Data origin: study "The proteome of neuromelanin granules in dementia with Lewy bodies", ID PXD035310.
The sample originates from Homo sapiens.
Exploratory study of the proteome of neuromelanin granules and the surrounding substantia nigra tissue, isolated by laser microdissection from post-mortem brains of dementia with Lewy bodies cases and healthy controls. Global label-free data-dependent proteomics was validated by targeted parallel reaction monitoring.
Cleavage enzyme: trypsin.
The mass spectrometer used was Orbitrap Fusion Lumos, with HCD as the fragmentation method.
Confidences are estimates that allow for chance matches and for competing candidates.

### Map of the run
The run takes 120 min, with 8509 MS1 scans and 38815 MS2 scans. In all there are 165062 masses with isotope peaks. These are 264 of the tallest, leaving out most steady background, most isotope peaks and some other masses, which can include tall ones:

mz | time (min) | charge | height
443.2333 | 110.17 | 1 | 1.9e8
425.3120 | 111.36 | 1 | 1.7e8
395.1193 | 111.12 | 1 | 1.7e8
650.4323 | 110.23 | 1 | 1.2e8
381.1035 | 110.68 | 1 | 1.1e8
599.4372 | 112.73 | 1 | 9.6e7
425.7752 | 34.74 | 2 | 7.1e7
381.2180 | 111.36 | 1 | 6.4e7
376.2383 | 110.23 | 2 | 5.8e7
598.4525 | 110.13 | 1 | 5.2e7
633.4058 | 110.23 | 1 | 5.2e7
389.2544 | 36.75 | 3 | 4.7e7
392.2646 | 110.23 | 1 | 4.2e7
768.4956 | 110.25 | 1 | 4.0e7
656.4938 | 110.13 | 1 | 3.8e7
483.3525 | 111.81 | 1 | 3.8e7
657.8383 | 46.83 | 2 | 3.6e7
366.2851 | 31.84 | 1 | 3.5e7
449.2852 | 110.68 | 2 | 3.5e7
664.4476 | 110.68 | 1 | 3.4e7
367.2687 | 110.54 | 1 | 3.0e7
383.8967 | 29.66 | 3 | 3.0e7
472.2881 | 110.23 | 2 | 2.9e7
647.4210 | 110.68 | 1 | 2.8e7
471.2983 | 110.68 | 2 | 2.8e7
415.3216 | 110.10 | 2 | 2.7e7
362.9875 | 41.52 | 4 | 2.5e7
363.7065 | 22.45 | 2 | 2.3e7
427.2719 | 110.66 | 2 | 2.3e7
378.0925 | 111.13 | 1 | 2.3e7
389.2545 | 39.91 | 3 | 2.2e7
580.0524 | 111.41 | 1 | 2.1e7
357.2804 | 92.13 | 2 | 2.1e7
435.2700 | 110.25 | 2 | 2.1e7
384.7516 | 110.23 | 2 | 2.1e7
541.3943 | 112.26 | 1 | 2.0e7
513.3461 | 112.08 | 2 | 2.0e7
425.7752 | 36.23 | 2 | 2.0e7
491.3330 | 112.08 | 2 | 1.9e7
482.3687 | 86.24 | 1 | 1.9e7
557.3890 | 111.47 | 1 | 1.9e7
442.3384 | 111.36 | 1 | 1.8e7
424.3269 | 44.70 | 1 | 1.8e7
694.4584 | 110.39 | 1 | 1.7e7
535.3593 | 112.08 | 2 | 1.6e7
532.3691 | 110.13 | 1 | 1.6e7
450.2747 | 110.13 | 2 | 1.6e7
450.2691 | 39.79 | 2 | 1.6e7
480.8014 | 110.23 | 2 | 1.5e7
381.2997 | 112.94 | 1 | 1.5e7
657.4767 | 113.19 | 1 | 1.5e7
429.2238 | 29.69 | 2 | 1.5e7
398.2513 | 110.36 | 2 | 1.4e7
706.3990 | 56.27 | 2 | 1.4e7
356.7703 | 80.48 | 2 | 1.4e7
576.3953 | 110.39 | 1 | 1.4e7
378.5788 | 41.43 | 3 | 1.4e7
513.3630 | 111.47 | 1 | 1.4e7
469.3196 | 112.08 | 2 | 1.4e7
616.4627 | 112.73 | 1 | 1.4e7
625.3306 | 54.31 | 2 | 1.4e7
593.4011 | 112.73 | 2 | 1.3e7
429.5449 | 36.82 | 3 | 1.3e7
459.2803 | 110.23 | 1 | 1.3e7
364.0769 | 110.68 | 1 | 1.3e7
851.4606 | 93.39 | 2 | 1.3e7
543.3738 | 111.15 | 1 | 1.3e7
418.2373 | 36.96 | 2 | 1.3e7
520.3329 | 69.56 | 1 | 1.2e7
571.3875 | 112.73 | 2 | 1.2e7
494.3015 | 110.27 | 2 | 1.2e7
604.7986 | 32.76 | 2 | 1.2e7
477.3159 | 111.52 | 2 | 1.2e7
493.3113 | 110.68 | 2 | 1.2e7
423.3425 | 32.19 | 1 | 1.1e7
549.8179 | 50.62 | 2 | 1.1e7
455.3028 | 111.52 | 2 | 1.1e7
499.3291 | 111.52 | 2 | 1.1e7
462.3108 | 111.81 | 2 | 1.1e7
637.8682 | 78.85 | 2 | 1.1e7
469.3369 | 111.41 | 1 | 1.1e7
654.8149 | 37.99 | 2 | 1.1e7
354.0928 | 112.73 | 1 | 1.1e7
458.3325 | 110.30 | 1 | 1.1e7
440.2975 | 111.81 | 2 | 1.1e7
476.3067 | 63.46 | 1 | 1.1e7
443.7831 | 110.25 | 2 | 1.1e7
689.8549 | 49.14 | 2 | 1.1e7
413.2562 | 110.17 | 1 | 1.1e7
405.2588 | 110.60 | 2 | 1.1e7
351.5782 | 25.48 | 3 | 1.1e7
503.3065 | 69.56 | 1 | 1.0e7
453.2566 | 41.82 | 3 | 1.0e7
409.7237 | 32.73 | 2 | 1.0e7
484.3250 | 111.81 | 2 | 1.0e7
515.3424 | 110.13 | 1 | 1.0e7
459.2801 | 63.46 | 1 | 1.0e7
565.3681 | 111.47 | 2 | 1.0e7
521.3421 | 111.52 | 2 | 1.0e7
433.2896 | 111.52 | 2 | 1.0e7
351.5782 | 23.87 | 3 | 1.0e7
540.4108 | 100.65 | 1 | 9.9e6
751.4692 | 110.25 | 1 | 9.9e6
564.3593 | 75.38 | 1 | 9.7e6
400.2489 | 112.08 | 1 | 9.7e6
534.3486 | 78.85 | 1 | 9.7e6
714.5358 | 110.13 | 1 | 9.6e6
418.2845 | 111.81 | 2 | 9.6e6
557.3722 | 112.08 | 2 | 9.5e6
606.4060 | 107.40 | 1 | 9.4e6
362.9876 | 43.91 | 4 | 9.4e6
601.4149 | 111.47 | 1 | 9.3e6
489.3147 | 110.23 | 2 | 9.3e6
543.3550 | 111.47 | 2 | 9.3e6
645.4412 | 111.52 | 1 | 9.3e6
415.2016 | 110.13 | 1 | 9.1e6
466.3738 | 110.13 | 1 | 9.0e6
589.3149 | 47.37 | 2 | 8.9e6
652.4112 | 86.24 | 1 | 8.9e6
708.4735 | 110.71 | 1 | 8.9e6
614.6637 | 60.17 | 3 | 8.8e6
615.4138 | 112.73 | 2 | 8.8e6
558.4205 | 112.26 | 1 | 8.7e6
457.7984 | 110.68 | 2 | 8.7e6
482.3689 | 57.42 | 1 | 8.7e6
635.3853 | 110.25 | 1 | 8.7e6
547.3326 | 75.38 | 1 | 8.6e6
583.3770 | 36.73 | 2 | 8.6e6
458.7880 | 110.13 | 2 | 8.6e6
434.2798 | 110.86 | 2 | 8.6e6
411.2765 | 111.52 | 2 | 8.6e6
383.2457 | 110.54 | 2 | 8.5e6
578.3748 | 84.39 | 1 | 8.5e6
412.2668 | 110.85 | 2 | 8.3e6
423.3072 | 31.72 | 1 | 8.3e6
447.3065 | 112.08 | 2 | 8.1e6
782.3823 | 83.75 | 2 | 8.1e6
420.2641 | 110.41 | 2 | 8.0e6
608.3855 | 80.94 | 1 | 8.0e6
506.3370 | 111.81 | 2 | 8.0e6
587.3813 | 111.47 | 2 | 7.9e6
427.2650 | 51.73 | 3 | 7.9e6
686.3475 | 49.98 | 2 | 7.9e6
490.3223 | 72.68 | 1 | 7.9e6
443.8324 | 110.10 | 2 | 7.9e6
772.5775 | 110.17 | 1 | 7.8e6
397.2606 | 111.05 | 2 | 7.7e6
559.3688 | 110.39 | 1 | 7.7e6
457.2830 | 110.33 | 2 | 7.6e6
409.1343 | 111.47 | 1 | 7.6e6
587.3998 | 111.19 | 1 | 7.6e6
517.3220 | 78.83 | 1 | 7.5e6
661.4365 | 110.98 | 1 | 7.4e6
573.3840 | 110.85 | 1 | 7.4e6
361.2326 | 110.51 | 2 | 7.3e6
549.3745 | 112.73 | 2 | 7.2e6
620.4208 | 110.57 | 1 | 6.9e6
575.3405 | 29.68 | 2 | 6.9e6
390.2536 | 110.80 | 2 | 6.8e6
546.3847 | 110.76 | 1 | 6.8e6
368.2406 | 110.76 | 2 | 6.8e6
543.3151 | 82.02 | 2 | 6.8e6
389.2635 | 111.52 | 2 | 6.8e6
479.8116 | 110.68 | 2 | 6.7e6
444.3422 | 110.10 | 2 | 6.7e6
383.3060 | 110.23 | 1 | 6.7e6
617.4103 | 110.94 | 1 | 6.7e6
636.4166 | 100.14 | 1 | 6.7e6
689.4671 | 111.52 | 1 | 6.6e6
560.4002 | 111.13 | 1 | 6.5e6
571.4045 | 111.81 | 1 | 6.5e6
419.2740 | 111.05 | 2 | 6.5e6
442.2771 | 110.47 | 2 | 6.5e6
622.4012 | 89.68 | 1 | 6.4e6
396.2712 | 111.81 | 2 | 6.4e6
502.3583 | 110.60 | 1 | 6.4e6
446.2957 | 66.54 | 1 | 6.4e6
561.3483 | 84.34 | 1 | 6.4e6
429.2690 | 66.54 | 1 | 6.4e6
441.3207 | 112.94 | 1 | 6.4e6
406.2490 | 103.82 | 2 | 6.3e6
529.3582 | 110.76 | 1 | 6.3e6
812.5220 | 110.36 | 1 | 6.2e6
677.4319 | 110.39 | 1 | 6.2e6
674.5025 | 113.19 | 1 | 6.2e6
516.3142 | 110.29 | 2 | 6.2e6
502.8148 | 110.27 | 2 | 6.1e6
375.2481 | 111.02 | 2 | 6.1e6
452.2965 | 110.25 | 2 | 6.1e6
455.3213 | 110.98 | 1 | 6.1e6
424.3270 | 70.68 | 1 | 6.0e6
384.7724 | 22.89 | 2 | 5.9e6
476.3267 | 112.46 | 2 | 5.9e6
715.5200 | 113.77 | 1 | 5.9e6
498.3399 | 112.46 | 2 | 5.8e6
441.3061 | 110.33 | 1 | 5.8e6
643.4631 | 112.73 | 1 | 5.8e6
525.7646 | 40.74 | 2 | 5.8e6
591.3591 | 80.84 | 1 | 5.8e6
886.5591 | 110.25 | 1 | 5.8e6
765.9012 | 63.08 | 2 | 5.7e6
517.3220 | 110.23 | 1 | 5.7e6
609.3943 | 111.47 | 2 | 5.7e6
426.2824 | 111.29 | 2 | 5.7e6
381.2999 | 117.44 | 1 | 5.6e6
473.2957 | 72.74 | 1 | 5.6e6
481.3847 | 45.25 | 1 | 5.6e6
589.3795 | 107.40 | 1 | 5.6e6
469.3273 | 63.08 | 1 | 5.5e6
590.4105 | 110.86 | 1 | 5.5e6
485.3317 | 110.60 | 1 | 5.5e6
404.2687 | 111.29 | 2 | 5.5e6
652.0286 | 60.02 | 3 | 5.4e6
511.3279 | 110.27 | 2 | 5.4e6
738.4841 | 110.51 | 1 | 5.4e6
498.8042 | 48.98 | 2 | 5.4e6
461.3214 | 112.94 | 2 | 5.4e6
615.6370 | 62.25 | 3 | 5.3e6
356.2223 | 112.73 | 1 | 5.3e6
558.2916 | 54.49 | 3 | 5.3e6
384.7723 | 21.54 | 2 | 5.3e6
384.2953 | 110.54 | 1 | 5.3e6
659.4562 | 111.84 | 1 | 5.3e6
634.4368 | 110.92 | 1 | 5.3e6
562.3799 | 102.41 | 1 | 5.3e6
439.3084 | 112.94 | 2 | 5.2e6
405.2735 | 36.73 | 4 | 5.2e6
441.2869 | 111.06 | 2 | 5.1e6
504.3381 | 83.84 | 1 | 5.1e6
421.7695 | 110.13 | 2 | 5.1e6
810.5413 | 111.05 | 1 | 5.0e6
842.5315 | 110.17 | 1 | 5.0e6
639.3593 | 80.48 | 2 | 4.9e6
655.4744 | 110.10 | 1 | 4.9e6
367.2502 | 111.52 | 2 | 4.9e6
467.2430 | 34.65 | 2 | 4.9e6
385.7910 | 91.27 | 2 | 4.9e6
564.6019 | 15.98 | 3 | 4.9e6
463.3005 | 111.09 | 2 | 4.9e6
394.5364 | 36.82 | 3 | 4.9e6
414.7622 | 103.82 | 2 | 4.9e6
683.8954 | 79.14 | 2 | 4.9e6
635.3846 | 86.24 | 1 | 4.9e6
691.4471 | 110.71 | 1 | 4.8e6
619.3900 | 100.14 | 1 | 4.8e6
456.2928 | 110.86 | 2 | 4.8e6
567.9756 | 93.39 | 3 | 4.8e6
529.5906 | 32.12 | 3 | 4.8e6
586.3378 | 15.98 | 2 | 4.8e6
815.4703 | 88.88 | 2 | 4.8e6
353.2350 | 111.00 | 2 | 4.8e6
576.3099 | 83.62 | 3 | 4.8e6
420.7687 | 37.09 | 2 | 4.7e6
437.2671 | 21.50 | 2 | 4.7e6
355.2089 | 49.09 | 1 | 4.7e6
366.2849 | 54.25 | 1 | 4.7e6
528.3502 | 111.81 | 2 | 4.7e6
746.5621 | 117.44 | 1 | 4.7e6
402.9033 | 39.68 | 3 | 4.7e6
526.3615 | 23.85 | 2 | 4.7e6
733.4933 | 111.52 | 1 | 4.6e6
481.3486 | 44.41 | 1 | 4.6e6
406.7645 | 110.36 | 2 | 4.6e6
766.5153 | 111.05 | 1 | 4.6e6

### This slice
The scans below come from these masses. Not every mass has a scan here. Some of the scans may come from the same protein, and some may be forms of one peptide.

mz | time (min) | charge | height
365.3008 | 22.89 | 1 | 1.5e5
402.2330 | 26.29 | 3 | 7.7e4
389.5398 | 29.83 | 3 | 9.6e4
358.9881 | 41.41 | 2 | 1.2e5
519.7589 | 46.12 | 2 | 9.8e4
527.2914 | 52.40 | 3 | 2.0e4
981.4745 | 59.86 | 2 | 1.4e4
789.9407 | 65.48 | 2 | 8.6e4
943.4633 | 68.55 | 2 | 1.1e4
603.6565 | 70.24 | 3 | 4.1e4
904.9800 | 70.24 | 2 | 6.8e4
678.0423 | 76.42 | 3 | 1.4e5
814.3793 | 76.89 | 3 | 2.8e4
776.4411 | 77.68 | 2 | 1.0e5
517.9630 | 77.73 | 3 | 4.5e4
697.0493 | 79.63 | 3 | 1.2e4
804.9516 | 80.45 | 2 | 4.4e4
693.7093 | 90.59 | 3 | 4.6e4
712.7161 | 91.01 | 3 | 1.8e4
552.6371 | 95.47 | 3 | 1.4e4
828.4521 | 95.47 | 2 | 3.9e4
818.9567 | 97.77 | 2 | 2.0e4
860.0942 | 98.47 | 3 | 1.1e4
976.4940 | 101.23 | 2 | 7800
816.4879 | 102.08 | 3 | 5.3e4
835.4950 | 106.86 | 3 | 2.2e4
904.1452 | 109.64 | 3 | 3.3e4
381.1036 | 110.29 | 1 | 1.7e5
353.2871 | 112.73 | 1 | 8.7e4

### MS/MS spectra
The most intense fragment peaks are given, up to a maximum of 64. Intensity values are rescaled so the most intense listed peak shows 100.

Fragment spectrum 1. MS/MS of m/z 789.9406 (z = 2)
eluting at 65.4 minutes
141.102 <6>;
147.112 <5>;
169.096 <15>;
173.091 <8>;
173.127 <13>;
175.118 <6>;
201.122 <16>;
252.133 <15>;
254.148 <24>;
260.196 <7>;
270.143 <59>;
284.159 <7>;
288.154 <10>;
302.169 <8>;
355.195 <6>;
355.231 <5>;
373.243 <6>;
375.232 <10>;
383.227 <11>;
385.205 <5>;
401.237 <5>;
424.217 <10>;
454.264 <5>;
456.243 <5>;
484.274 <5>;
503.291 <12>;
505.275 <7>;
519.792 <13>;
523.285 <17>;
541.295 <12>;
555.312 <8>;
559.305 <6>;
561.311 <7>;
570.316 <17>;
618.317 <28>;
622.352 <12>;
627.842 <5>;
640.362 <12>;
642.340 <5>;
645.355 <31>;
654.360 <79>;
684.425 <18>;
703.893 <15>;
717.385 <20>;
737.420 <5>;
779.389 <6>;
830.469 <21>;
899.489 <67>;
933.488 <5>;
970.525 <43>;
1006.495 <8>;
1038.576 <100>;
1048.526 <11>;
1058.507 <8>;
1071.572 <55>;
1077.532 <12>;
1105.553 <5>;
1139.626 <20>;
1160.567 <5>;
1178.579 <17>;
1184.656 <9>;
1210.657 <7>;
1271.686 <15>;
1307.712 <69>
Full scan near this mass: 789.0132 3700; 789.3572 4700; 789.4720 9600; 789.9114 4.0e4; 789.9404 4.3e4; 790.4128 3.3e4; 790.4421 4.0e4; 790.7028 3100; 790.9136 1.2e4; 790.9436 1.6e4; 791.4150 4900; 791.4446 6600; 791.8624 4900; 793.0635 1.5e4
Best hit: ATVPATPEQPVLDLK (secure)
Ion assignments: y9+ 1038.576 | y12++ 654.360 | y12+ 1307.712 | PAT internal 270.143 | y12-H2O++ 645.355 | b3-H2O+ 254.148 | y10+ 1139.626 | y6+ 684.425 | b6-H2O+ 523.285 | y10++ 570.316 | TV internal 201.122 | y13++ 703.893 | PA internal 169.096 | PAT-H2O internal 252.133 | y9++ 519.792 | TV-CO internal 173.127 | b6+ 541.295 | b2+ 173.091 | y10-H2O++ 561.311 | y2+ 260.196 | y11+ 1210.657 | PA-CO internal 141.102 | y1+ 147.112

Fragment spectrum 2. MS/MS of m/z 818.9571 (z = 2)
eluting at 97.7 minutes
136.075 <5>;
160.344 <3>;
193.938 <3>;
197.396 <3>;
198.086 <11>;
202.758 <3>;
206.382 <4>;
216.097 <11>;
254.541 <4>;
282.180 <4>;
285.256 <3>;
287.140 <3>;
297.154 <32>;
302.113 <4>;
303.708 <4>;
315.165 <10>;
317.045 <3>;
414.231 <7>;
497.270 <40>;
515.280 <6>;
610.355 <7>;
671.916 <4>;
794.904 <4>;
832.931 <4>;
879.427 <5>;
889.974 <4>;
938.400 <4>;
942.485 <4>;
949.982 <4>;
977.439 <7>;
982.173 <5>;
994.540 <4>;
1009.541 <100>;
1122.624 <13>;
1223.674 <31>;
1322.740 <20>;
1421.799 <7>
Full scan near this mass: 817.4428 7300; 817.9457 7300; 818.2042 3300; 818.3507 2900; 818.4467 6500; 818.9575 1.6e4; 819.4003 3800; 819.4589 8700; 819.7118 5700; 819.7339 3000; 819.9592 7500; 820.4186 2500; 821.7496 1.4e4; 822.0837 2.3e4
Best hit: (+57.02)-ASVVTLPVYLNFTR (outside chance)
Ion assignments: y8+ 1009.541 | b5-H2O+ 497.270 | b3-H2O+ 297.154 | y10+ 1223.674 | y11+ 1322.740 | y9+ 1122.624 | b2-H2O+ 198.086 | b2+ 216.097 | b3+ 315.165 | b4+ 414.231 | b6-H2O+ 610.355 | y12+ 1421.799 | b5+ 515.280 | imm Y 136.075

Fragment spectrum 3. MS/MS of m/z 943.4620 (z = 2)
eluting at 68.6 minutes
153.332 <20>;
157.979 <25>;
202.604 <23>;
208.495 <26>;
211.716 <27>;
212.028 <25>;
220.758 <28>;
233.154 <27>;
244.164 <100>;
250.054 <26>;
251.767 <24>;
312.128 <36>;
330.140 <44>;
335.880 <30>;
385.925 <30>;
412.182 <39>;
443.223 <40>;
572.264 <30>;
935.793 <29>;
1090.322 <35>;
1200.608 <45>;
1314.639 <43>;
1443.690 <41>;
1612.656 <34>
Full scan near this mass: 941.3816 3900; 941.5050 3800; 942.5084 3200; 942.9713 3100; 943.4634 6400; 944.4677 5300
Best hit: (+57.02)-ASNLENSTYDLYTIPK (uncertain)
Ion assignments: y2+ 244.164 | y10+ 1200.608 | b3+ 330.140 | y11+ 1314.639 | y12+ 1443.690 | b4+ 443.223 | b3-H2O+ 312.128 | b5+ 572.264

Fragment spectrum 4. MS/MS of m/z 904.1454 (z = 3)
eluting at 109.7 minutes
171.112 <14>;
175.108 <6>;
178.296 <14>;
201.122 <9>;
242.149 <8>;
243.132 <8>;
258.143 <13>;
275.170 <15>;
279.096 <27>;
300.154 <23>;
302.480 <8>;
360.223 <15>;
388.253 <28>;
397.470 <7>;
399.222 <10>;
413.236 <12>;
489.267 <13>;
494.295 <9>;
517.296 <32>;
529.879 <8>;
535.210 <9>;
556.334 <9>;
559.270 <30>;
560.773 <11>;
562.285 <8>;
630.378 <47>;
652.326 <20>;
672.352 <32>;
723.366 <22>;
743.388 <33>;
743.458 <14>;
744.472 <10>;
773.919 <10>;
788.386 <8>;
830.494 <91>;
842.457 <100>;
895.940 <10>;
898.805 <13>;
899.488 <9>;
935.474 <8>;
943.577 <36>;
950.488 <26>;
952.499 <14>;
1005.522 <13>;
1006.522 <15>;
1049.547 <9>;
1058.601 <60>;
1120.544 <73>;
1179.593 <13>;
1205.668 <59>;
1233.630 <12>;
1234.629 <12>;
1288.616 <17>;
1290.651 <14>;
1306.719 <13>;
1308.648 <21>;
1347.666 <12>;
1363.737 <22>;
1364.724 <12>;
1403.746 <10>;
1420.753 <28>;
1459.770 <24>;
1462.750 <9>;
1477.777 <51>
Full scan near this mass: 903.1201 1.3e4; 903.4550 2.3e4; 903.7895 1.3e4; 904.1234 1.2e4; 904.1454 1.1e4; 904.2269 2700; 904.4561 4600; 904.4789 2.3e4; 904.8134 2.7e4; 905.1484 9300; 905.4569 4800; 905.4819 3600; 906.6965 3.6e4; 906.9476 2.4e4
Best hit: SEDKVIAVYDLGGGTFDISILEIQK (secure)
Ion assignments: b8+ 842.457 | y7+ 830.494 | b10+ 1120.544 | y9+ 1058.601 | y10+ 1205.668 | y14+ 1477.777 | y5+ 630.378 | y8+ 943.577 | b7+ 743.388 | y4+ 517.296 | b6+ 672.352 | b5+ 559.270 | y13+ 1420.753 | y3+ 388.253 | YD internal 279.096 | y14-H2O+ 1459.770 | y12+ 1363.737 | y2+ 275.170 | b9+ isotope 1006.522 | b12+ 1290.651 | y6+ 743.458 | b9+ 1005.522 | y11+ 1306.719 | y2-NH3+ 258.143 | b13+ 1347.666 | b11+ isotope 1234.629 | b11+ 1233.630 | b10++ 560.773 | IS internal 201.122 | IQ internal 242.149 | LE internal 243.132
Likely interfering peptide: VAEVLFDAADANAIEEVNLAYENVK (3+, m/z 903.12): b2+ 171.112 | b3+ 300.154 | y3+ 360.223 | b4+ 399.222 | y4+ 489.267 | y5+ 652.326 | y6+ 723.366 | y8+ 950.488

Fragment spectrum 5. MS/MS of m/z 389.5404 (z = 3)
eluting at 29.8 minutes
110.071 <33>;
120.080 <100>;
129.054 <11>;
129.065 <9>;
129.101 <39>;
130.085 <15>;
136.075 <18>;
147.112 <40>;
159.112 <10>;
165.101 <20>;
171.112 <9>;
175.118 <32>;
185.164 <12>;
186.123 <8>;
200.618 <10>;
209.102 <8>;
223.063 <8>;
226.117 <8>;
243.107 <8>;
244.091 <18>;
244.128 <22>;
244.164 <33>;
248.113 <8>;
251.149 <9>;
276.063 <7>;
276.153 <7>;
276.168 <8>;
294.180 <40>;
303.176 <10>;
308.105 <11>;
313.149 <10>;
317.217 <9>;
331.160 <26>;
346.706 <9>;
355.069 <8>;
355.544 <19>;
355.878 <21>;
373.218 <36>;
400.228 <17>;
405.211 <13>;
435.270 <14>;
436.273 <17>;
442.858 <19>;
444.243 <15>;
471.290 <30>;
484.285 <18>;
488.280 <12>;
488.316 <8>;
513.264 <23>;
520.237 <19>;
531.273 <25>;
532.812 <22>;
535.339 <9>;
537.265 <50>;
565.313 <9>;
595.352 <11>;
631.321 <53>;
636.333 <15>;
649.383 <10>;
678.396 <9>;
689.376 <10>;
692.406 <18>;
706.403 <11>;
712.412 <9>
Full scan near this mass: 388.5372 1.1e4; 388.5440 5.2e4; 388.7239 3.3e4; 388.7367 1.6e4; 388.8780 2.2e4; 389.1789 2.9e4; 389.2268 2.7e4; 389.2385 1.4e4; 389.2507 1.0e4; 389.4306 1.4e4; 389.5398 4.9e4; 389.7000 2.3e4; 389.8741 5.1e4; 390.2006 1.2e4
Best hit: KDSLSVNEFK (secure)
Ion assignments: imm F 120.080 | y4+ 537.265 | y1+ 147.112 | y2+ 294.180 | y1-H2O+ 129.101 | b3+ 331.160 | b5+ 531.273 | b5-H2O+ 513.264 | b2+ 244.128 | y4-NH3+ 520.237 | y1-NH3+ 130.085 | y5+ 636.333 | b4+ 444.243 | y3-H2O+ 405.211 | b3-H2O+ 313.149 | y2-H2O+ 276.168 | b2-H2O+ 226.117

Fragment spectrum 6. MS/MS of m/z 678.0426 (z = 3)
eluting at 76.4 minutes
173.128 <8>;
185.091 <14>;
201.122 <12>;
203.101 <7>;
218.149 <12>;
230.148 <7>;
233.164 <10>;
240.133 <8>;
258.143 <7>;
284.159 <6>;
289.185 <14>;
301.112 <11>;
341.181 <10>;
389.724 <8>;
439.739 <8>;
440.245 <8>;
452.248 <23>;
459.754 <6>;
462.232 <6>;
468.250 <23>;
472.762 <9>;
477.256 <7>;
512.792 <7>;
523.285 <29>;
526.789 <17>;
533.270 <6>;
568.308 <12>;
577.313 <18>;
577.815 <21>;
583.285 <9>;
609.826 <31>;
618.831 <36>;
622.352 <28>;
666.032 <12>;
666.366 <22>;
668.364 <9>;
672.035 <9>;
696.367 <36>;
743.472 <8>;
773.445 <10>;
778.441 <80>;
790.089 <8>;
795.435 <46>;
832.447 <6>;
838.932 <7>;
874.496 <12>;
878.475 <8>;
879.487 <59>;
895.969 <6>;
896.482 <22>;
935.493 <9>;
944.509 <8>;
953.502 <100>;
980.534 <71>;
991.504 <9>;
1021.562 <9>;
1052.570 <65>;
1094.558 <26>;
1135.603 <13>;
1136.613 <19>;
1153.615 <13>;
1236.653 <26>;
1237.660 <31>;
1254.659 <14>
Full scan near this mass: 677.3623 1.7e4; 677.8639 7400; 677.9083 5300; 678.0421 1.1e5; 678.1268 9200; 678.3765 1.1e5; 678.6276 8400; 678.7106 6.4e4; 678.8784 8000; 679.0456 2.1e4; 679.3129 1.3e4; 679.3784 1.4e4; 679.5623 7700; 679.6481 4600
Best hit: KGFSYLVTGVTTVGVAYAAK (secure)
Ion assignments: b9+ 953.502 | y8+ 778.441 | y10+ 980.534 | b10+ 1052.570 | y9+ 879.487 | b7+ 795.435 | b12-H2O++ 618.831 | b6+ 696.367 | y13+ 1237.660 | y5+ 523.285 | y6+ 622.352 | b12-H2O+ 1236.653 | y4+ 452.248 | b9-H2O++ 468.250 | b8+ 896.482 | b11++ isotope 577.815 | b11++ 577.313 | b10++ 526.789 | b12+ 1254.659 | y3+ 289.185 | TT-H2O internal 185.091 | b11+ 1153.615 | b11-H2O+ 1135.603 | y2-NH3+ 201.122 | b11-H2O++ 568.308 | y2+ 218.149 | p-H2O+++ 672.035 | b9-H2O+ 935.493 | b5+ 583.285 | b13-H2O++ 668.364 | y8++ 389.724 | b8-H2O+ 878.475 | y9++ 440.245 | b8-H2O++ 439.739 | VTG-H2O internal 240.133 | VTG internal 258.143 | b9++ 477.256 | TT internal 203.101

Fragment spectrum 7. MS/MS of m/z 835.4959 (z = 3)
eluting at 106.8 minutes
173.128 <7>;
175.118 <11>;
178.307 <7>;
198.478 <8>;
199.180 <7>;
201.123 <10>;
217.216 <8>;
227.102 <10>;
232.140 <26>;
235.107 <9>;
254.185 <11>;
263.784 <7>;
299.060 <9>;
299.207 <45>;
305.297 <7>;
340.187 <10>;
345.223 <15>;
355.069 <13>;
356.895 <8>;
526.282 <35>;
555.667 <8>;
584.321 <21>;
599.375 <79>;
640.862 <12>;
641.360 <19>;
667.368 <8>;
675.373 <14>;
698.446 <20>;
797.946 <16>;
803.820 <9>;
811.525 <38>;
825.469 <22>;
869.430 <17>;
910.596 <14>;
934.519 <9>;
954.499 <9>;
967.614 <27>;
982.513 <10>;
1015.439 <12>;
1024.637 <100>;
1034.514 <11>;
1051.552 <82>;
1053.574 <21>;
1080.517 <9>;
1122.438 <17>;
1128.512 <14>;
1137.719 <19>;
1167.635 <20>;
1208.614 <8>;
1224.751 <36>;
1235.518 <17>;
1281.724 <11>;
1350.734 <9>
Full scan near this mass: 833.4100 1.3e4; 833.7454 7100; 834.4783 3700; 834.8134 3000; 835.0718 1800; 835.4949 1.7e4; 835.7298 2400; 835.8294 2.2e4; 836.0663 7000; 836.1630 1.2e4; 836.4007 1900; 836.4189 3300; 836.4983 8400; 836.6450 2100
Best hit: (+57.02)-IKPSTLQVENISIGGVLVPLELK (uncertain) / IK(+57.02)PSTLQVENISIGGVLVPLELK (outside chance)
The fragments leave the site open.
Ion assignments (top candidate): y10+ 1024.637 | y5+ 599.375 | b2+ 299.207 | y7+ 811.525 | y12+ 1224.751 | y9+ 967.614 | b10++ 584.321 | b10+ 1167.635 | y6+ 698.446 | y11+ 1137.719 | b15++ 797.946 | y8+ 910.596 | b12-H2O++ 675.373 | b11++ 640.862 | PLE internal 340.187 | IS internal 201.123 | b12-NH3+ 1350.734 | IS-CO internal 173.128

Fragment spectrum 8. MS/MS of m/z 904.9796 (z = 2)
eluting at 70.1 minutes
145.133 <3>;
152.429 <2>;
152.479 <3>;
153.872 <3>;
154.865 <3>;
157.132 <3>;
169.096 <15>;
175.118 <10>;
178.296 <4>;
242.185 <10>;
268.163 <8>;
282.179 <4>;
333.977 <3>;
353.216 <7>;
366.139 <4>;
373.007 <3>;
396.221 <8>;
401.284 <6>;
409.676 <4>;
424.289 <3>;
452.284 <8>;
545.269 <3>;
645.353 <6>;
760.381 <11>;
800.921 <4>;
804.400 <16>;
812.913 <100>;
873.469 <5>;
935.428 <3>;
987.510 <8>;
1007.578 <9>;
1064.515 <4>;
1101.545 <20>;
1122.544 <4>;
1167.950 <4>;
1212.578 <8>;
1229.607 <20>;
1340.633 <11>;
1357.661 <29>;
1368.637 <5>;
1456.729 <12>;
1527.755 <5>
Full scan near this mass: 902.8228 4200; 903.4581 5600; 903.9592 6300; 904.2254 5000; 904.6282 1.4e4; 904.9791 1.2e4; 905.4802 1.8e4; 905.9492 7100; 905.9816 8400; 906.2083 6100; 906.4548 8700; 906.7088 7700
Best hit: ALPAVQQNNLDEDLIR (secure)
Ion assignments: y14++ 812.913 | y11+ 1357.661 | y10+ 1229.607 | y9+ 1101.545 | y14-NH3++ 804.400 | PA internal 169.096 | y12+ 1456.729 | y6+ 760.381 | y11-NH3+ 1340.633 | y1+ 175.118 | b5+ 452.284 | PAVQ internal 396.221 | y10-NH3+ 1212.578 | y8+ 987.510 | PAV internal 268.163 | b4+ 353.216 | y3+ 401.284 | y5+ 645.353 | y7+ 873.469 | y13+ 1527.755 | b3+ 282.179 | a2+ 157.132 | a5+ 424.289

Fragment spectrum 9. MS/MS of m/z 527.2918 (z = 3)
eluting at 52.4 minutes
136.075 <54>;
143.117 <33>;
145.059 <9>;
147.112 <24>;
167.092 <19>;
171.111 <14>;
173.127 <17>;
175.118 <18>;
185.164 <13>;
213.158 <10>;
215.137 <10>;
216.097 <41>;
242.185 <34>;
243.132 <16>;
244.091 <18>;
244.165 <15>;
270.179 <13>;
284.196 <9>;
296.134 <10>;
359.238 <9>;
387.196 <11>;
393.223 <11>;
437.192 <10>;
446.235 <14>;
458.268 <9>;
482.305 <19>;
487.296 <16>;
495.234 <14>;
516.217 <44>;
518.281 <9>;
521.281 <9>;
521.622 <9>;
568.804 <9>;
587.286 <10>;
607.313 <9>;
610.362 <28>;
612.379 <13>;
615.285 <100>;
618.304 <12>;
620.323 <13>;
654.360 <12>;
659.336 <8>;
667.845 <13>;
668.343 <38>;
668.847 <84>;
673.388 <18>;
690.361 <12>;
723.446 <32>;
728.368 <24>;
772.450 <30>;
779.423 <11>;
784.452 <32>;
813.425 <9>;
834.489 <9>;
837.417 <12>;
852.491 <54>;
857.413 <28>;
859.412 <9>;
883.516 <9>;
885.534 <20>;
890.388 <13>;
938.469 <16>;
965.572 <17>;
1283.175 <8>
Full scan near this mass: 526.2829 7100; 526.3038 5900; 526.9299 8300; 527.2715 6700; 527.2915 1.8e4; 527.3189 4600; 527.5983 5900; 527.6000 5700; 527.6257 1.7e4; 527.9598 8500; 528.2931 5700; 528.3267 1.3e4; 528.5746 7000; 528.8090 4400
Best hit: (+57.02)-HTGYVIELQHVVK (uncertain) / H(+57.02)TGYVIELQHVVK (outside chance)
The fragments leave the site open.
Ion assignments (top candidate): b5+ 615.285 | imm Y 136.075 | y7+ 852.491 | b4+ 516.217 | y6+ 723.446 | b7+ 857.413 | y5+ 610.362 | b6+ 728.368 | y1+ 147.112 | a1+ 167.092 | y4+ 482.305 | y3++ 173.127 | y8+ 965.572 | IE internal 243.132 | b11++ 667.845 | VI-CO internal 185.164 | b10++ 618.304 | a5+ 587.286 | IE-CO internal 215.137 | b2+ 296.134 | VI internal 213.158 | p-H2O+++ 521.281

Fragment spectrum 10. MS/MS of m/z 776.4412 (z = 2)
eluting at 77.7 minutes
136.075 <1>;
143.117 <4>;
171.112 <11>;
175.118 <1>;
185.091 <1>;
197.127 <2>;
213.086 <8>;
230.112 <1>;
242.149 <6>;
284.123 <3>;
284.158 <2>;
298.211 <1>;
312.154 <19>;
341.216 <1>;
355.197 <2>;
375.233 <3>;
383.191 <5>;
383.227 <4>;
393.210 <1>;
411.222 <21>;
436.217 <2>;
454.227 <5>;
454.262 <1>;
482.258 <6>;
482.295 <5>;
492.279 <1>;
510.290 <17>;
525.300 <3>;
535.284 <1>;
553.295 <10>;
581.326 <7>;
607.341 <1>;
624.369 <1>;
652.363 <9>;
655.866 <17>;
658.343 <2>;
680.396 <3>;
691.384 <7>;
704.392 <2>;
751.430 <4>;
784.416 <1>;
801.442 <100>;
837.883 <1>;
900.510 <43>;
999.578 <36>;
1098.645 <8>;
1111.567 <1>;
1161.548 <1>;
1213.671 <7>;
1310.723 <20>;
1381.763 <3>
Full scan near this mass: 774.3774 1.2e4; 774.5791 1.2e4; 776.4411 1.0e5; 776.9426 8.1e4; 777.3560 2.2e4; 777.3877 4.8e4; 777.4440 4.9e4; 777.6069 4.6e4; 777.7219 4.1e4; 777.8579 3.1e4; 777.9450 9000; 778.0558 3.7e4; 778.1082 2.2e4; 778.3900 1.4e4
Best hit: VAAPDVVVPTLDTVR (secure)
Ion assignments: y7+ 801.442 | y8+ 900.510 | y9+ 999.578 | PDVV internal 411.222 | y12+ 1310.723 | PDV internal 312.154 | PDVVV internal 510.290 | y12++ 655.866 | b2+ 171.112 | b6+ 553.295 | b7+ 652.363 | y10+ 1098.645 | PD internal 213.086 | y13++ 691.384 | y11+ 1213.671 | b3+ 242.149 | b5+ 454.227 | APDV internal 383.191 | b8+ 751.430 | a2+ 143.117 | a6+ 525.300 | APD internal 284.123 | y13+ 1381.763 | y3+ 375.233 | b5-H2O+ 436.217 | y6+ 704.392 | VP internal 197.127 | y1+ 175.118 | b6-H2O+ 535.284 | a7+ 624.369 | PD-CO internal 185.091 | y7-NH3+ 784.416 | VVV internal 298.211 | y11++ 607.341

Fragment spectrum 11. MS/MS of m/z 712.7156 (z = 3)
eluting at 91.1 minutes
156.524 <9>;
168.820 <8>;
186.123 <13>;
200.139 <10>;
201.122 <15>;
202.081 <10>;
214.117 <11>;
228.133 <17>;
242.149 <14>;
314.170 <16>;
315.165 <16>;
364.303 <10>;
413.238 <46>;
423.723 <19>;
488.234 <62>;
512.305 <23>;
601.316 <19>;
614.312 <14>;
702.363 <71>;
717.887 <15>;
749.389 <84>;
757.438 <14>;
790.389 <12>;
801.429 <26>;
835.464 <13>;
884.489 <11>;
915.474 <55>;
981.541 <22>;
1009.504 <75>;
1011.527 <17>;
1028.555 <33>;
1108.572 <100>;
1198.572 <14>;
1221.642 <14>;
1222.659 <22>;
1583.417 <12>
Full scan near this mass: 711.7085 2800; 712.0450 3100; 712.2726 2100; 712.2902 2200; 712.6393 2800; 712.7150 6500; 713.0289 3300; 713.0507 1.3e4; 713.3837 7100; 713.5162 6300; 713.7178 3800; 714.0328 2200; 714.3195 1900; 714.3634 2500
Best hit: (+57.02)-GIDIHGVPYVINVTLPDEK (uncertain) / GIDIH(+57.02)GVPYVINVTLPDEK (outside chance)
The fragments leave the site open.
Ion assignments (top candidate): b10+ 1108.572 | b7+ 749.389 | b9+ 1009.504 | y6+ 702.363 | y4+ 488.234 | y8+ 915.474 | y9+ 1028.555 | y7+ 801.429 | y5+ 601.316 | b8++ 423.723 | b2+ 228.133 | y9-NH3+ 1011.527 | a3+ 315.165 | VT internal 201.122 | b13++ 717.887 | NV-CO internal 186.123 | NV internal 214.117 | a2+ 200.139

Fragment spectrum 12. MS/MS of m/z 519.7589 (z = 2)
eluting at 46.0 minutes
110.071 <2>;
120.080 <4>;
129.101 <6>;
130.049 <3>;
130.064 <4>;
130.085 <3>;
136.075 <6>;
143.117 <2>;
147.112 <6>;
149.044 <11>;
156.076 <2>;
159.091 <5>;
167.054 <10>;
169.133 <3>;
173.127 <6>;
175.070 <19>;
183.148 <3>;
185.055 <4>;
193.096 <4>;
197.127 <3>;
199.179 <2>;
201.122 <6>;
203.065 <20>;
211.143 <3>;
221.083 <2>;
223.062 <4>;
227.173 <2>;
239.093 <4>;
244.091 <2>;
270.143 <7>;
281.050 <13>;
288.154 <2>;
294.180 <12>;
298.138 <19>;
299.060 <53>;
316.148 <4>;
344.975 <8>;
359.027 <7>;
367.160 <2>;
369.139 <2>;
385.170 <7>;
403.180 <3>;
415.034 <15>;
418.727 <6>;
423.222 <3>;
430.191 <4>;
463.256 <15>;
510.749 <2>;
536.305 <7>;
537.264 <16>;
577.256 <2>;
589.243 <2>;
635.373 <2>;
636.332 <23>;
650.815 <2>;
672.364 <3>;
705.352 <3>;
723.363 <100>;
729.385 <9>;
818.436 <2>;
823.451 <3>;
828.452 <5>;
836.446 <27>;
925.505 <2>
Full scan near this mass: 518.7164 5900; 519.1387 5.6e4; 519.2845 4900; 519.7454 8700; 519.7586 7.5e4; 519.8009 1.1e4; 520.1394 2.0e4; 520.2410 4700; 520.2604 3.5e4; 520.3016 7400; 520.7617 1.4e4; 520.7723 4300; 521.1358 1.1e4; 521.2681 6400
Compared with scan 5, this peptide measures about 128.10 Da lighter. The peaks in common include that scan's y1+, y2+, y4+ and y5+. Moved by the same mass: scan 5's b3+ to 203.065 (b2+ here), b4+ to 316.148 (b3+ here), b5+ to 403.180 (b4+ here).
Best hit: DSLSVNEFK (secure)
Ion assignments: y6+ 723.363 | y7+ 836.446 | y5+ 636.332 | b2+ 203.065 | a2+ 175.070 | b3-H2O+ 298.138 | y4+ 537.264 | y2+ 294.180 | b4-H2O+ 385.170 | SL-CO internal 173.127 | y7++ 418.727 | y1-H2O+ 129.101 | SL internal 201.122 | y1+ 147.112 | imm F 120.080 | b3+ 316.148 | SVNE internal 430.191 | b2-H2O+ 185.055 | y1-NH3+ 130.085 | b4+ 403.180 | y6-H2O+ 705.352 | y3+ 423.222 | p-H2O++ 510.749 | a3+ 288.154 | NE internal 244.091 | y7-H2O+ 818.436

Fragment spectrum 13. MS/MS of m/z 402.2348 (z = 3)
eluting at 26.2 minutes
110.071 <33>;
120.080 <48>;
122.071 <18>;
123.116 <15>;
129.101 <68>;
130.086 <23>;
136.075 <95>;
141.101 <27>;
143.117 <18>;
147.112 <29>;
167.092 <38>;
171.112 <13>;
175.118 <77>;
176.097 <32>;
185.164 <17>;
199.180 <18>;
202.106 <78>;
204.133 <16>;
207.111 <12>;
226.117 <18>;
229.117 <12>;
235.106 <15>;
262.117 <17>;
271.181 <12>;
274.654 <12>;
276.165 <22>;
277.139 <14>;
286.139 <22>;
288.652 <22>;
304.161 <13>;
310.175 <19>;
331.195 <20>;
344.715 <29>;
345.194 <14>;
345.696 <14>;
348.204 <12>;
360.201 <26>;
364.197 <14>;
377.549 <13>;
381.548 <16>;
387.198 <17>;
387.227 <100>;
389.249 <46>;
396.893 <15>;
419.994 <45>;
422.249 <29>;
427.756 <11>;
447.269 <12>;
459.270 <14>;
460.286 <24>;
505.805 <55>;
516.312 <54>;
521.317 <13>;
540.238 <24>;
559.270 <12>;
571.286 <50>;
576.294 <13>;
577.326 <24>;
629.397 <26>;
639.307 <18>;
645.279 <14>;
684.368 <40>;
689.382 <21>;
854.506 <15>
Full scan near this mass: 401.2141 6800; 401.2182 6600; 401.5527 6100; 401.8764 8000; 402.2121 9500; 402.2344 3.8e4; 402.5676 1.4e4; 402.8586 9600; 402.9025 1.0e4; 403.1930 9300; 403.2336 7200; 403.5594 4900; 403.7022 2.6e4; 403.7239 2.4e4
Best hit: H(+57.02)RPQLLVER (uncertain) / (+57.02)-HRPQLLVER (outside chance)
The fragments leave the site open.
Ion assignments (top candidate): y1+ 175.118 | y8++ 505.805 | y4+ 516.312 | a1+ 167.092 | imm H 110.071 | b2++ 176.097 | y5+ 629.397 | b4++ 288.652 | b5+ 689.382 | y7+ 854.506 | b5++ 345.194 | y2+ 304.161 | b4+ 576.294 | b4-NH3+ 559.270 | y7++ 427.756

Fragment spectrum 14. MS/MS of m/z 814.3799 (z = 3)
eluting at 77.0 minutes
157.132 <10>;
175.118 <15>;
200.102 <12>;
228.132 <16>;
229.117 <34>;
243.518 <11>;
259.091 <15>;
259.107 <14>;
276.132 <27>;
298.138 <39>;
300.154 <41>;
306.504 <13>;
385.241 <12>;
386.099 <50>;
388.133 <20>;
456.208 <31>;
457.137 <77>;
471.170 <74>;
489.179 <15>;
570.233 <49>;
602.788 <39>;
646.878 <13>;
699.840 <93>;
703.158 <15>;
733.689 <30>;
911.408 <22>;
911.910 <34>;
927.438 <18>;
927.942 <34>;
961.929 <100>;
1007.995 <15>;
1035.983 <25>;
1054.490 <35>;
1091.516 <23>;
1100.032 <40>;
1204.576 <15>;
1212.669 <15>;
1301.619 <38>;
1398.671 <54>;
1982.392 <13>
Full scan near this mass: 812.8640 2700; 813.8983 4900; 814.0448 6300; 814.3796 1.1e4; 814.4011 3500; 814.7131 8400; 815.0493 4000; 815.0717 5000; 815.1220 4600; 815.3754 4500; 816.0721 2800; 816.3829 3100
Best hit: (+42.01)-SEETVPEAASPPPPQGQPYFDR (probable)
Ion assignments: y12++ 699.840 | b4-H2O+ 471.170 | y12+ 1398.671 | b5-H2O+ 570.233 | PEA internal 298.138 | y10++ 602.788 | y11+ 1301.619 | y17++ isotope 927.942 | PEAAS internal 456.208 | b3+ 388.133 | y17++ 927.438 | b2+ 259.091 | y10+ 1204.576 | y1+ 175.118 | b4+ 489.179

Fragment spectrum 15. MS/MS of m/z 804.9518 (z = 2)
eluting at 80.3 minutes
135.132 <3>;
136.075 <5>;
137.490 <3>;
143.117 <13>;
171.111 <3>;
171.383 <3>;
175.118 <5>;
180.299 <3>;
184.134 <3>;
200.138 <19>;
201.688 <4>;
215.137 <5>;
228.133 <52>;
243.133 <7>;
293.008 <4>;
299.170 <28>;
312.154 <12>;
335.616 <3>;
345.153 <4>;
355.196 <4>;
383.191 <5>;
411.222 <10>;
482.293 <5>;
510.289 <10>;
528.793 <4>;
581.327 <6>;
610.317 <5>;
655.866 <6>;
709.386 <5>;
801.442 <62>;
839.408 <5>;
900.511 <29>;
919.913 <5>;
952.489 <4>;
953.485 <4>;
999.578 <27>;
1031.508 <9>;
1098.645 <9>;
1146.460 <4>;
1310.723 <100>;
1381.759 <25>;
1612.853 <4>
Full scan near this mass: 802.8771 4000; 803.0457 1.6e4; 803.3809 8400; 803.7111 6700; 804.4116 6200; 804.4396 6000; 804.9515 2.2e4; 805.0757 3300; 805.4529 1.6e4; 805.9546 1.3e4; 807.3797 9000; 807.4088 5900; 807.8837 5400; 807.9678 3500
Against scan 10, this peptide measures about 57.02 Da heavier. The peaks in common include scan 10's y1+, y7+, y8+, y9+, y10+, y12+, y12++ and y13+. Shifted by that mass: scan 10's b2+ to 228.133, b3+ to 299.170, b6+ to 610.317, b7+ to 709.386.
Best hit: (+57.02)-VAAPDVVVPTLDTVR (favoured)
Ion assignments: y12+ 1310.723 | y7+ 801.442 | b2+ 228.133 | y8+ 900.511 | b3+ 299.170 | y9+ 999.578 | y13+ 1381.759 | a2+ 200.138 | PDV internal 312.154 | PDVV internal 411.222 | PDVVV internal 510.289 | y10+ 1098.645 | y12++ 655.866 | b6+ 610.317 | APDV internal 383.191 | TL internal 215.137 | b7+ 709.386 | y1+ 175.118

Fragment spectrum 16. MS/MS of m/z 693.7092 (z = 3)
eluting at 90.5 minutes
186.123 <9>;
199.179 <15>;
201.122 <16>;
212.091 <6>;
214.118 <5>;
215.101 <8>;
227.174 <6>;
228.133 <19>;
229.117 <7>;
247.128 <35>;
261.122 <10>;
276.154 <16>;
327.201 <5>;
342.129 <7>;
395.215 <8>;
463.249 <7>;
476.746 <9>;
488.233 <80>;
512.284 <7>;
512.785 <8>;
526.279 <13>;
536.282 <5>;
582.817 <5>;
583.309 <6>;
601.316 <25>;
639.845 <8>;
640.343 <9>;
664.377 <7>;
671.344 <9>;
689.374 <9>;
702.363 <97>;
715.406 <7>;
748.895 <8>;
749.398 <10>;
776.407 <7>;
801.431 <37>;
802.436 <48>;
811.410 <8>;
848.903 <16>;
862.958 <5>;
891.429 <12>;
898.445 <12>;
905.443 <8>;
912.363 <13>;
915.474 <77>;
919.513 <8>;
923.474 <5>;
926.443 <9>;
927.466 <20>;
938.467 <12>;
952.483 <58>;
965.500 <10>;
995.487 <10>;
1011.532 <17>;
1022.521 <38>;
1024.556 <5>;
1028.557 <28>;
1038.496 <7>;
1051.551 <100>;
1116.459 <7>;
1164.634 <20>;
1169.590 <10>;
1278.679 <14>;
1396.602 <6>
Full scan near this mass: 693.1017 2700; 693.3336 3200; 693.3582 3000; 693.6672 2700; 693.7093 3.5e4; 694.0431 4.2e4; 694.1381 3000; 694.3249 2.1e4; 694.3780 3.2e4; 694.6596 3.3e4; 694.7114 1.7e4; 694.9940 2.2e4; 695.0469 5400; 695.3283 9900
Best hit: GIDIHGVPYVINVTLPDEK (secure)
Ion assignments: b10+ 1051.551 | y6+ 702.363 | y4+ 488.233 | y8+ 915.474 | b9+ 952.483 | y7+ 801.431 | y9+ 1028.557 | y5+ 601.316 | b11+ 1164.634 | IN internal 228.133 | y2+ 276.154 | VT internal 201.122 | b12+ 1278.679 | b10++ 526.279 | y8-NH3+ 898.445 | PY internal 261.122 | b12++ isotope 640.343 | b9++ 476.746 | NV-CO internal 186.123 | b13++ 689.374 | b12++ 639.845 | b8++ 395.215 | PDE internal 342.129 | ID internal 229.117 | y5-H2O+ 583.309 | b5+ 536.282 | NV internal 214.118 | VIN internal 327.201 | b11++ 582.817

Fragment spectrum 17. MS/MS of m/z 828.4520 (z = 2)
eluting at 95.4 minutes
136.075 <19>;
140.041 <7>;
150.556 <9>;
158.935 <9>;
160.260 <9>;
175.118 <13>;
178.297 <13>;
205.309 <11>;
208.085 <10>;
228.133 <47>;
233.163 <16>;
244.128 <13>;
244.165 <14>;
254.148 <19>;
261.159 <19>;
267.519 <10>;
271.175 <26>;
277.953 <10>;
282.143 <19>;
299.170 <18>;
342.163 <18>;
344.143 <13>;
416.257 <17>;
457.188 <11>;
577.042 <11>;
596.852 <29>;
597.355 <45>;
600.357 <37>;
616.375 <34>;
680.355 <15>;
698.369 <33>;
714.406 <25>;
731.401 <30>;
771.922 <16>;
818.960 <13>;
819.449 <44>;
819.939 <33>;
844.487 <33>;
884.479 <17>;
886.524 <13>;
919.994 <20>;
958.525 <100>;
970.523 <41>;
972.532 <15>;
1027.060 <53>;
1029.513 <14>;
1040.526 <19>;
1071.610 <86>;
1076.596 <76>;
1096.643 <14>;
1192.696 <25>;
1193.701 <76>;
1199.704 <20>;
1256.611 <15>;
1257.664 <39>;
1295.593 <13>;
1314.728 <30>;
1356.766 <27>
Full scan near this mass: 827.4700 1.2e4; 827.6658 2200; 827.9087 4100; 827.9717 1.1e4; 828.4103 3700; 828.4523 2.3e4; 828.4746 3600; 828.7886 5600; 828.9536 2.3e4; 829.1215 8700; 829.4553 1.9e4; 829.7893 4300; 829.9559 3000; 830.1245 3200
Best hit: (+42.01)-ADLDKLNIDSIIQR (secure)
Ion assignments: y8+ 958.525 | y9+ 1071.610 | LN internal 228.133 | p-H2O++ 819.449 | y10++ 600.357 | y5+ 616.375 | p-NH3++ 819.939 | b6+ 698.369 | y7+ 844.487 | y6+ 731.401 | y11+ 1314.728 | y12++ 714.406 | y10+ 1199.704 | b9+ 1040.526 | b3+ 342.163 | y3+ 416.257 | y13++ 771.922 | b6-H2O+ 680.355 | DK internal 244.128 | y1+ 175.118 | DLD internal 344.143 | b4+ 457.188

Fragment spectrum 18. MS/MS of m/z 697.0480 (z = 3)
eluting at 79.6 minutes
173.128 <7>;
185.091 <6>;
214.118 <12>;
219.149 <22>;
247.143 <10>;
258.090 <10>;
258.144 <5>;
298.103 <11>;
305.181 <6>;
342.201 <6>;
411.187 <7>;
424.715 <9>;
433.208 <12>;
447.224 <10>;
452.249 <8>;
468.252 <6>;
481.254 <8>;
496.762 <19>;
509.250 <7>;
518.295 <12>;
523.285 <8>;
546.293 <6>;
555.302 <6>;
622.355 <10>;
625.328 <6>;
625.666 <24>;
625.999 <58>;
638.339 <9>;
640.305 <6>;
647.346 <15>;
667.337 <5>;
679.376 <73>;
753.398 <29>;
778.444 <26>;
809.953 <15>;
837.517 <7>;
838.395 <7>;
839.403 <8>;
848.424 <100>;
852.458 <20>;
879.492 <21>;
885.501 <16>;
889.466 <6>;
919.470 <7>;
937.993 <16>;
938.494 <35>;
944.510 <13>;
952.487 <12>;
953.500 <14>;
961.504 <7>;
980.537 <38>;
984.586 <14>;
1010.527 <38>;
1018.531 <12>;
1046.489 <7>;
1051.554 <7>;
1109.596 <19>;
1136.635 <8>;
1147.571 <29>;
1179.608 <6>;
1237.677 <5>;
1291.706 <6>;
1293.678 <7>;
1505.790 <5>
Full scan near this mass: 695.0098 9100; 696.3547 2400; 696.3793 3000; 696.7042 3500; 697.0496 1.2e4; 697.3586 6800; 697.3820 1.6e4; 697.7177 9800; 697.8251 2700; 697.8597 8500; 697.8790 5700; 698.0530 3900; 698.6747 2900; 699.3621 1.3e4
Best hit: K(+57.02)GFSYLVTGVTTVGVAYAAK (outside chance) / (+57.02)-KGFSYLVTGVTTVGVAYAAK (outside chance)
The fragments leave the site open.
Ion assignments (top candidate): y7+ 679.376 | b9+ 1010.527 | y10+ 980.537 | b6+ 753.398 | y8+ 778.444 | y9+ 879.492 | b7+ 852.458 | b10+ 1109.596 | b9-H2O++ 496.762 | b12-H2O++ 647.346 | b8+ 953.500 | y6+ 622.355 | y5+ 523.285 | y4+ 452.249 | y12+ 1136.635 | b12-H2O+ 1293.678 | b5+ 640.305 | b10++ 555.302 | b10-H2O++ 546.293 | b8-H2O++ 468.252 | y13+ 1237.677 | VTG internal 258.144

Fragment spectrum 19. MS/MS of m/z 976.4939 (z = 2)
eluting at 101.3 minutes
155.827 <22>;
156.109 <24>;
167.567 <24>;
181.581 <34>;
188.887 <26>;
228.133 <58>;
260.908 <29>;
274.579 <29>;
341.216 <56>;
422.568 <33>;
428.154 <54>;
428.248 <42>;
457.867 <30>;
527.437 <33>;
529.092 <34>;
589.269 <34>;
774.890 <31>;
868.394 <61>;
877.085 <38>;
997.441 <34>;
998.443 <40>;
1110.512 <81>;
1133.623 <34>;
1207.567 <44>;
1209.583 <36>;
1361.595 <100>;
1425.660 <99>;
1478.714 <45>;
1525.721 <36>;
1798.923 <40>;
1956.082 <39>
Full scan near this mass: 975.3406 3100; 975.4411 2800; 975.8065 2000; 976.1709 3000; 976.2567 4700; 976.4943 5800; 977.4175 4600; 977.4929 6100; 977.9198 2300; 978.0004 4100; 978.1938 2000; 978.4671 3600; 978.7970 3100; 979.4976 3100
Best hit: (+57.02)-IGLSVSEVIEGYEIAC(+57.02)R (favoured)
Ion assignments: y12+ 1425.660 | y9+ 1110.512 | y7+ 868.394 | b2+ 228.133 | b3+ 341.216 | b4+ 428.248 | y8+ isotope 998.443 | y10+ 1209.583 | y8+ 997.441

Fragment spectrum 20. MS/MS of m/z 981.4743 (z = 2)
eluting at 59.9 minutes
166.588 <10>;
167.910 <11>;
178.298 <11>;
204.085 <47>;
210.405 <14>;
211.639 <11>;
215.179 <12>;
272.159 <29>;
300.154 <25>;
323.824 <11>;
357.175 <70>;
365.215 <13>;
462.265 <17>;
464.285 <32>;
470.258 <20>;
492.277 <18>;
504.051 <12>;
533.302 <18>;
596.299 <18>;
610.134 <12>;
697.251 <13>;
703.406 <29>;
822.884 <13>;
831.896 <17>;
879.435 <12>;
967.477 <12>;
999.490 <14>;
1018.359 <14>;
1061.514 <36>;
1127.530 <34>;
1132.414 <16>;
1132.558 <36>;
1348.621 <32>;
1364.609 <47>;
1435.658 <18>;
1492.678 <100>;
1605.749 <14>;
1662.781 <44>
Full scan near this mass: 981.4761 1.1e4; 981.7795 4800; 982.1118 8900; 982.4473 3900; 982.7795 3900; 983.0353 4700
Best hit: (+57.02)-LEGLGSSEADQDGLASTVR (uncertain) / LE(+57.02)GLGSSEADQDGLASTVR (outside chance)
The fragments leave the site open.
Ion assignments (top candidate): y15+ 1492.678 | b3+ 357.175 | y17+ 1662.781 | y11+ 1132.558 | y10+ 1061.514 | y13+ 1348.621 | y7+ 703.406 | a2+ 272.159 | b2+ 300.154 | b4+ 470.258 | y5+ 533.302 | y14+ 1435.658 | b6-H2O+ 596.299 | y4+ 462.265 | y17++ 831.896 | y16+ 1605.749 | y17-H2O++ 822.884

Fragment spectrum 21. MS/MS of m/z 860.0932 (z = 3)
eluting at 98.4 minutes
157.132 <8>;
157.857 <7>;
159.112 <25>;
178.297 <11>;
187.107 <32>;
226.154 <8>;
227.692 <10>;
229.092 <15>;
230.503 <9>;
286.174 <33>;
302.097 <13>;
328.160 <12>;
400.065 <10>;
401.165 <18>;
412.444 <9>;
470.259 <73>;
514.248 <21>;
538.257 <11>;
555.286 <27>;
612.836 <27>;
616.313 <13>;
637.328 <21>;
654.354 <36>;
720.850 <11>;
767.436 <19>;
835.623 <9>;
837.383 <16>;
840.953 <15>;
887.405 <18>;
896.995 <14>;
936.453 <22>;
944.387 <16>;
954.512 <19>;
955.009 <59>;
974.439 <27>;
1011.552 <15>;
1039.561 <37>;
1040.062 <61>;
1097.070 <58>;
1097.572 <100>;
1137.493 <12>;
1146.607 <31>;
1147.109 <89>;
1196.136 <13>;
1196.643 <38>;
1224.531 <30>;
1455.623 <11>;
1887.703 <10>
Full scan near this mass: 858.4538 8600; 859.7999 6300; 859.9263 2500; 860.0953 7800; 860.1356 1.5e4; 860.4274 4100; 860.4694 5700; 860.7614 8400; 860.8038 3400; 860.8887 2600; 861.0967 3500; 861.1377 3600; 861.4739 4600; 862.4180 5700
Best hit: (+57.02)-GNVQVVIPFLTESYSSSQDPPEK (uncertain)
Ion assignments: y4+ 470.259 | b6+ 654.354 | y3++ 187.107 | y11+ 1224.531 | y9+ 974.439 | b5+ 555.286 | b6-NH3+ 637.328 | b7+ 767.436 | y8+ 887.405 | b9+ 1011.552 | b2+ 229.092 | b3+ 328.160 | y10+ 1137.493 | b5-NH3+ 538.257

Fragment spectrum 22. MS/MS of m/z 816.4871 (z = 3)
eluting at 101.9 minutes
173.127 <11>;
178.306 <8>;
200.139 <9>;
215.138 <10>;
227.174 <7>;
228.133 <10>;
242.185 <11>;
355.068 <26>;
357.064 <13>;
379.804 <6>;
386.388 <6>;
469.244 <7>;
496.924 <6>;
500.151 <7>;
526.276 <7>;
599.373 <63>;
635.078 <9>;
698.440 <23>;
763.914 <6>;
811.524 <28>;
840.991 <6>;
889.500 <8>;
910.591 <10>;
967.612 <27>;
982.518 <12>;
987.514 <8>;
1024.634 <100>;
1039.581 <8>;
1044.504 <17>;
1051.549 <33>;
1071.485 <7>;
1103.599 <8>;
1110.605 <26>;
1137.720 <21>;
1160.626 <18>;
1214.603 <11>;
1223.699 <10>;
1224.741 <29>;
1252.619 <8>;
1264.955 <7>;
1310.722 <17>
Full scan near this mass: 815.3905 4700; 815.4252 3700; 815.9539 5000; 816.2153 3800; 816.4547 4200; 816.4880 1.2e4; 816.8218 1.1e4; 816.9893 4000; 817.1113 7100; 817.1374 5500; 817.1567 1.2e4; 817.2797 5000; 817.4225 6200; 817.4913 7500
Best hit: IKPSTLQVENISIGGVLVPLELK (probable)
Ion assignments: y10+ 1024.634 | y5+ 599.373 | y12+ 1224.741 | y7+ 811.524 | y9+ 967.612 | b10+ 1110.605 | y6+ 698.440 | y11+ 1137.720 | b12+ 1310.722 | b2+ 242.185 | QV internal 228.133 | y8+ 910.591 | TL internal 215.138 | b11+ 1223.699 | QV-CO internal 200.139

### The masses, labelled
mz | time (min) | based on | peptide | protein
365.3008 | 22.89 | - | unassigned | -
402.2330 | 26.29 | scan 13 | H(+57.02)RPQLLVER (site uncertain) | QARS1
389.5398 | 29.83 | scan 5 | KDSLSVNEFK | S100A13
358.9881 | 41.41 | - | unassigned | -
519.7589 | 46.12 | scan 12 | DSLSVNEFK | S100A13
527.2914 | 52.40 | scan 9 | (+57.02)-HTGYVIELQHVVK (uncertain) | QARS1, if the peptide is right
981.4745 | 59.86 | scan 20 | (+57.02)-LEGLGSSEADQDGLASTVR (only a guess) | CKAP4, if the peptide is right
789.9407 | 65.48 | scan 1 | ATVPATPEQPVLDLK | UQCRFS1 (or a close relative)
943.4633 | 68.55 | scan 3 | (+57.02)-ASNLENSTYDLYTIPK (only a guess) | COPA, if the peptide is right
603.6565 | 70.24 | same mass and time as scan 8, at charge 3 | ALPAVQQNNLDEDLIR | UBA1
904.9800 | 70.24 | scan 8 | ALPAVQQNNLDEDLIR | UBA1
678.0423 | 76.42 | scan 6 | KGFSYLVTGVTTVGVAYAAK | UQCRFS1 (or a close relative)
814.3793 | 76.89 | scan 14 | (+42.01)-SEETVPEAASPPPPQGQPYFDR | ADD2
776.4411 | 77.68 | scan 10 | VAAPDVVVPTLDTVR | DYNC1H1
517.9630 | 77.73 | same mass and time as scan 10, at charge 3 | VAAPDVVVPTLDTVR | DYNC1H1
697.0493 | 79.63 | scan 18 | K(+57.02)GFSYLVTGVTTVGVAYAAK (only a guess) | UQCRFS1 (or a close relative), if the peptide is right
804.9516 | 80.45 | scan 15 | (+57.02)-VAAPDVVVPTLDTVR (uncertain) | DYNC1H1, if the peptide is right
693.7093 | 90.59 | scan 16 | GIDIHGVPYVINVTLPDEK | DDX1
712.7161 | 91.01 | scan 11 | (+57.02)-GIDIHGVPYVINVTLPDEK (only a guess) | DDX1, if the peptide is right
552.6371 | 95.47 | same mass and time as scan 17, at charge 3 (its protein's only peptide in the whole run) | (+42.01)-ADLDKLNIDSIIQR | PPP1CC (rests on one peptide)
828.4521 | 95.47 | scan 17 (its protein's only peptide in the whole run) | (+42.01)-ADLDKLNIDSIIQR | PPP1CC (rests on one peptide)
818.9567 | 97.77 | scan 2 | (+57.02)-ASVVTLPVYLNFTR (only a guess) | DYNC1H1, if the peptide is right
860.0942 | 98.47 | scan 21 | (+57.02)-GNVQVVIPFLTESYSSSQDPPEK (only a guess) | UBA1, if the peptide is right
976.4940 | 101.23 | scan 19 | (+57.02)-IGLSVSEVIEGYEIAC(+57.02)R (uncertain) | CCT8, if the peptide is right
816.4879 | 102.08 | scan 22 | IKPSTLQVENISIGGVLVPLELK | CNRIP1
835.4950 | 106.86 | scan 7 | (+57.02)-IKPSTLQVENISIGGVLVPLELK (only a guess) | CNRIP1, if the peptide is right
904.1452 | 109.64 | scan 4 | SEDKVIAVYDLGGGTFDISILEIQK | HSPA9
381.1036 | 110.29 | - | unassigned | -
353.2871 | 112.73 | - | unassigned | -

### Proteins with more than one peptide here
- Scans 1 and 6: 2 peptides of Cytochrome b-c1 complex subunit Rieske, mitochondrial (UQCRFS1, P47985). These scans cover residues 32-46 and 111-130 of its 274 residues. Each could also come from a close relative. Scan 18 may belong here too.
- Scans 5 and 12: 2 peptides of Protein S100-A13 (S100A13, Q99584). These scans cover residues 30-39 of its 98 residues.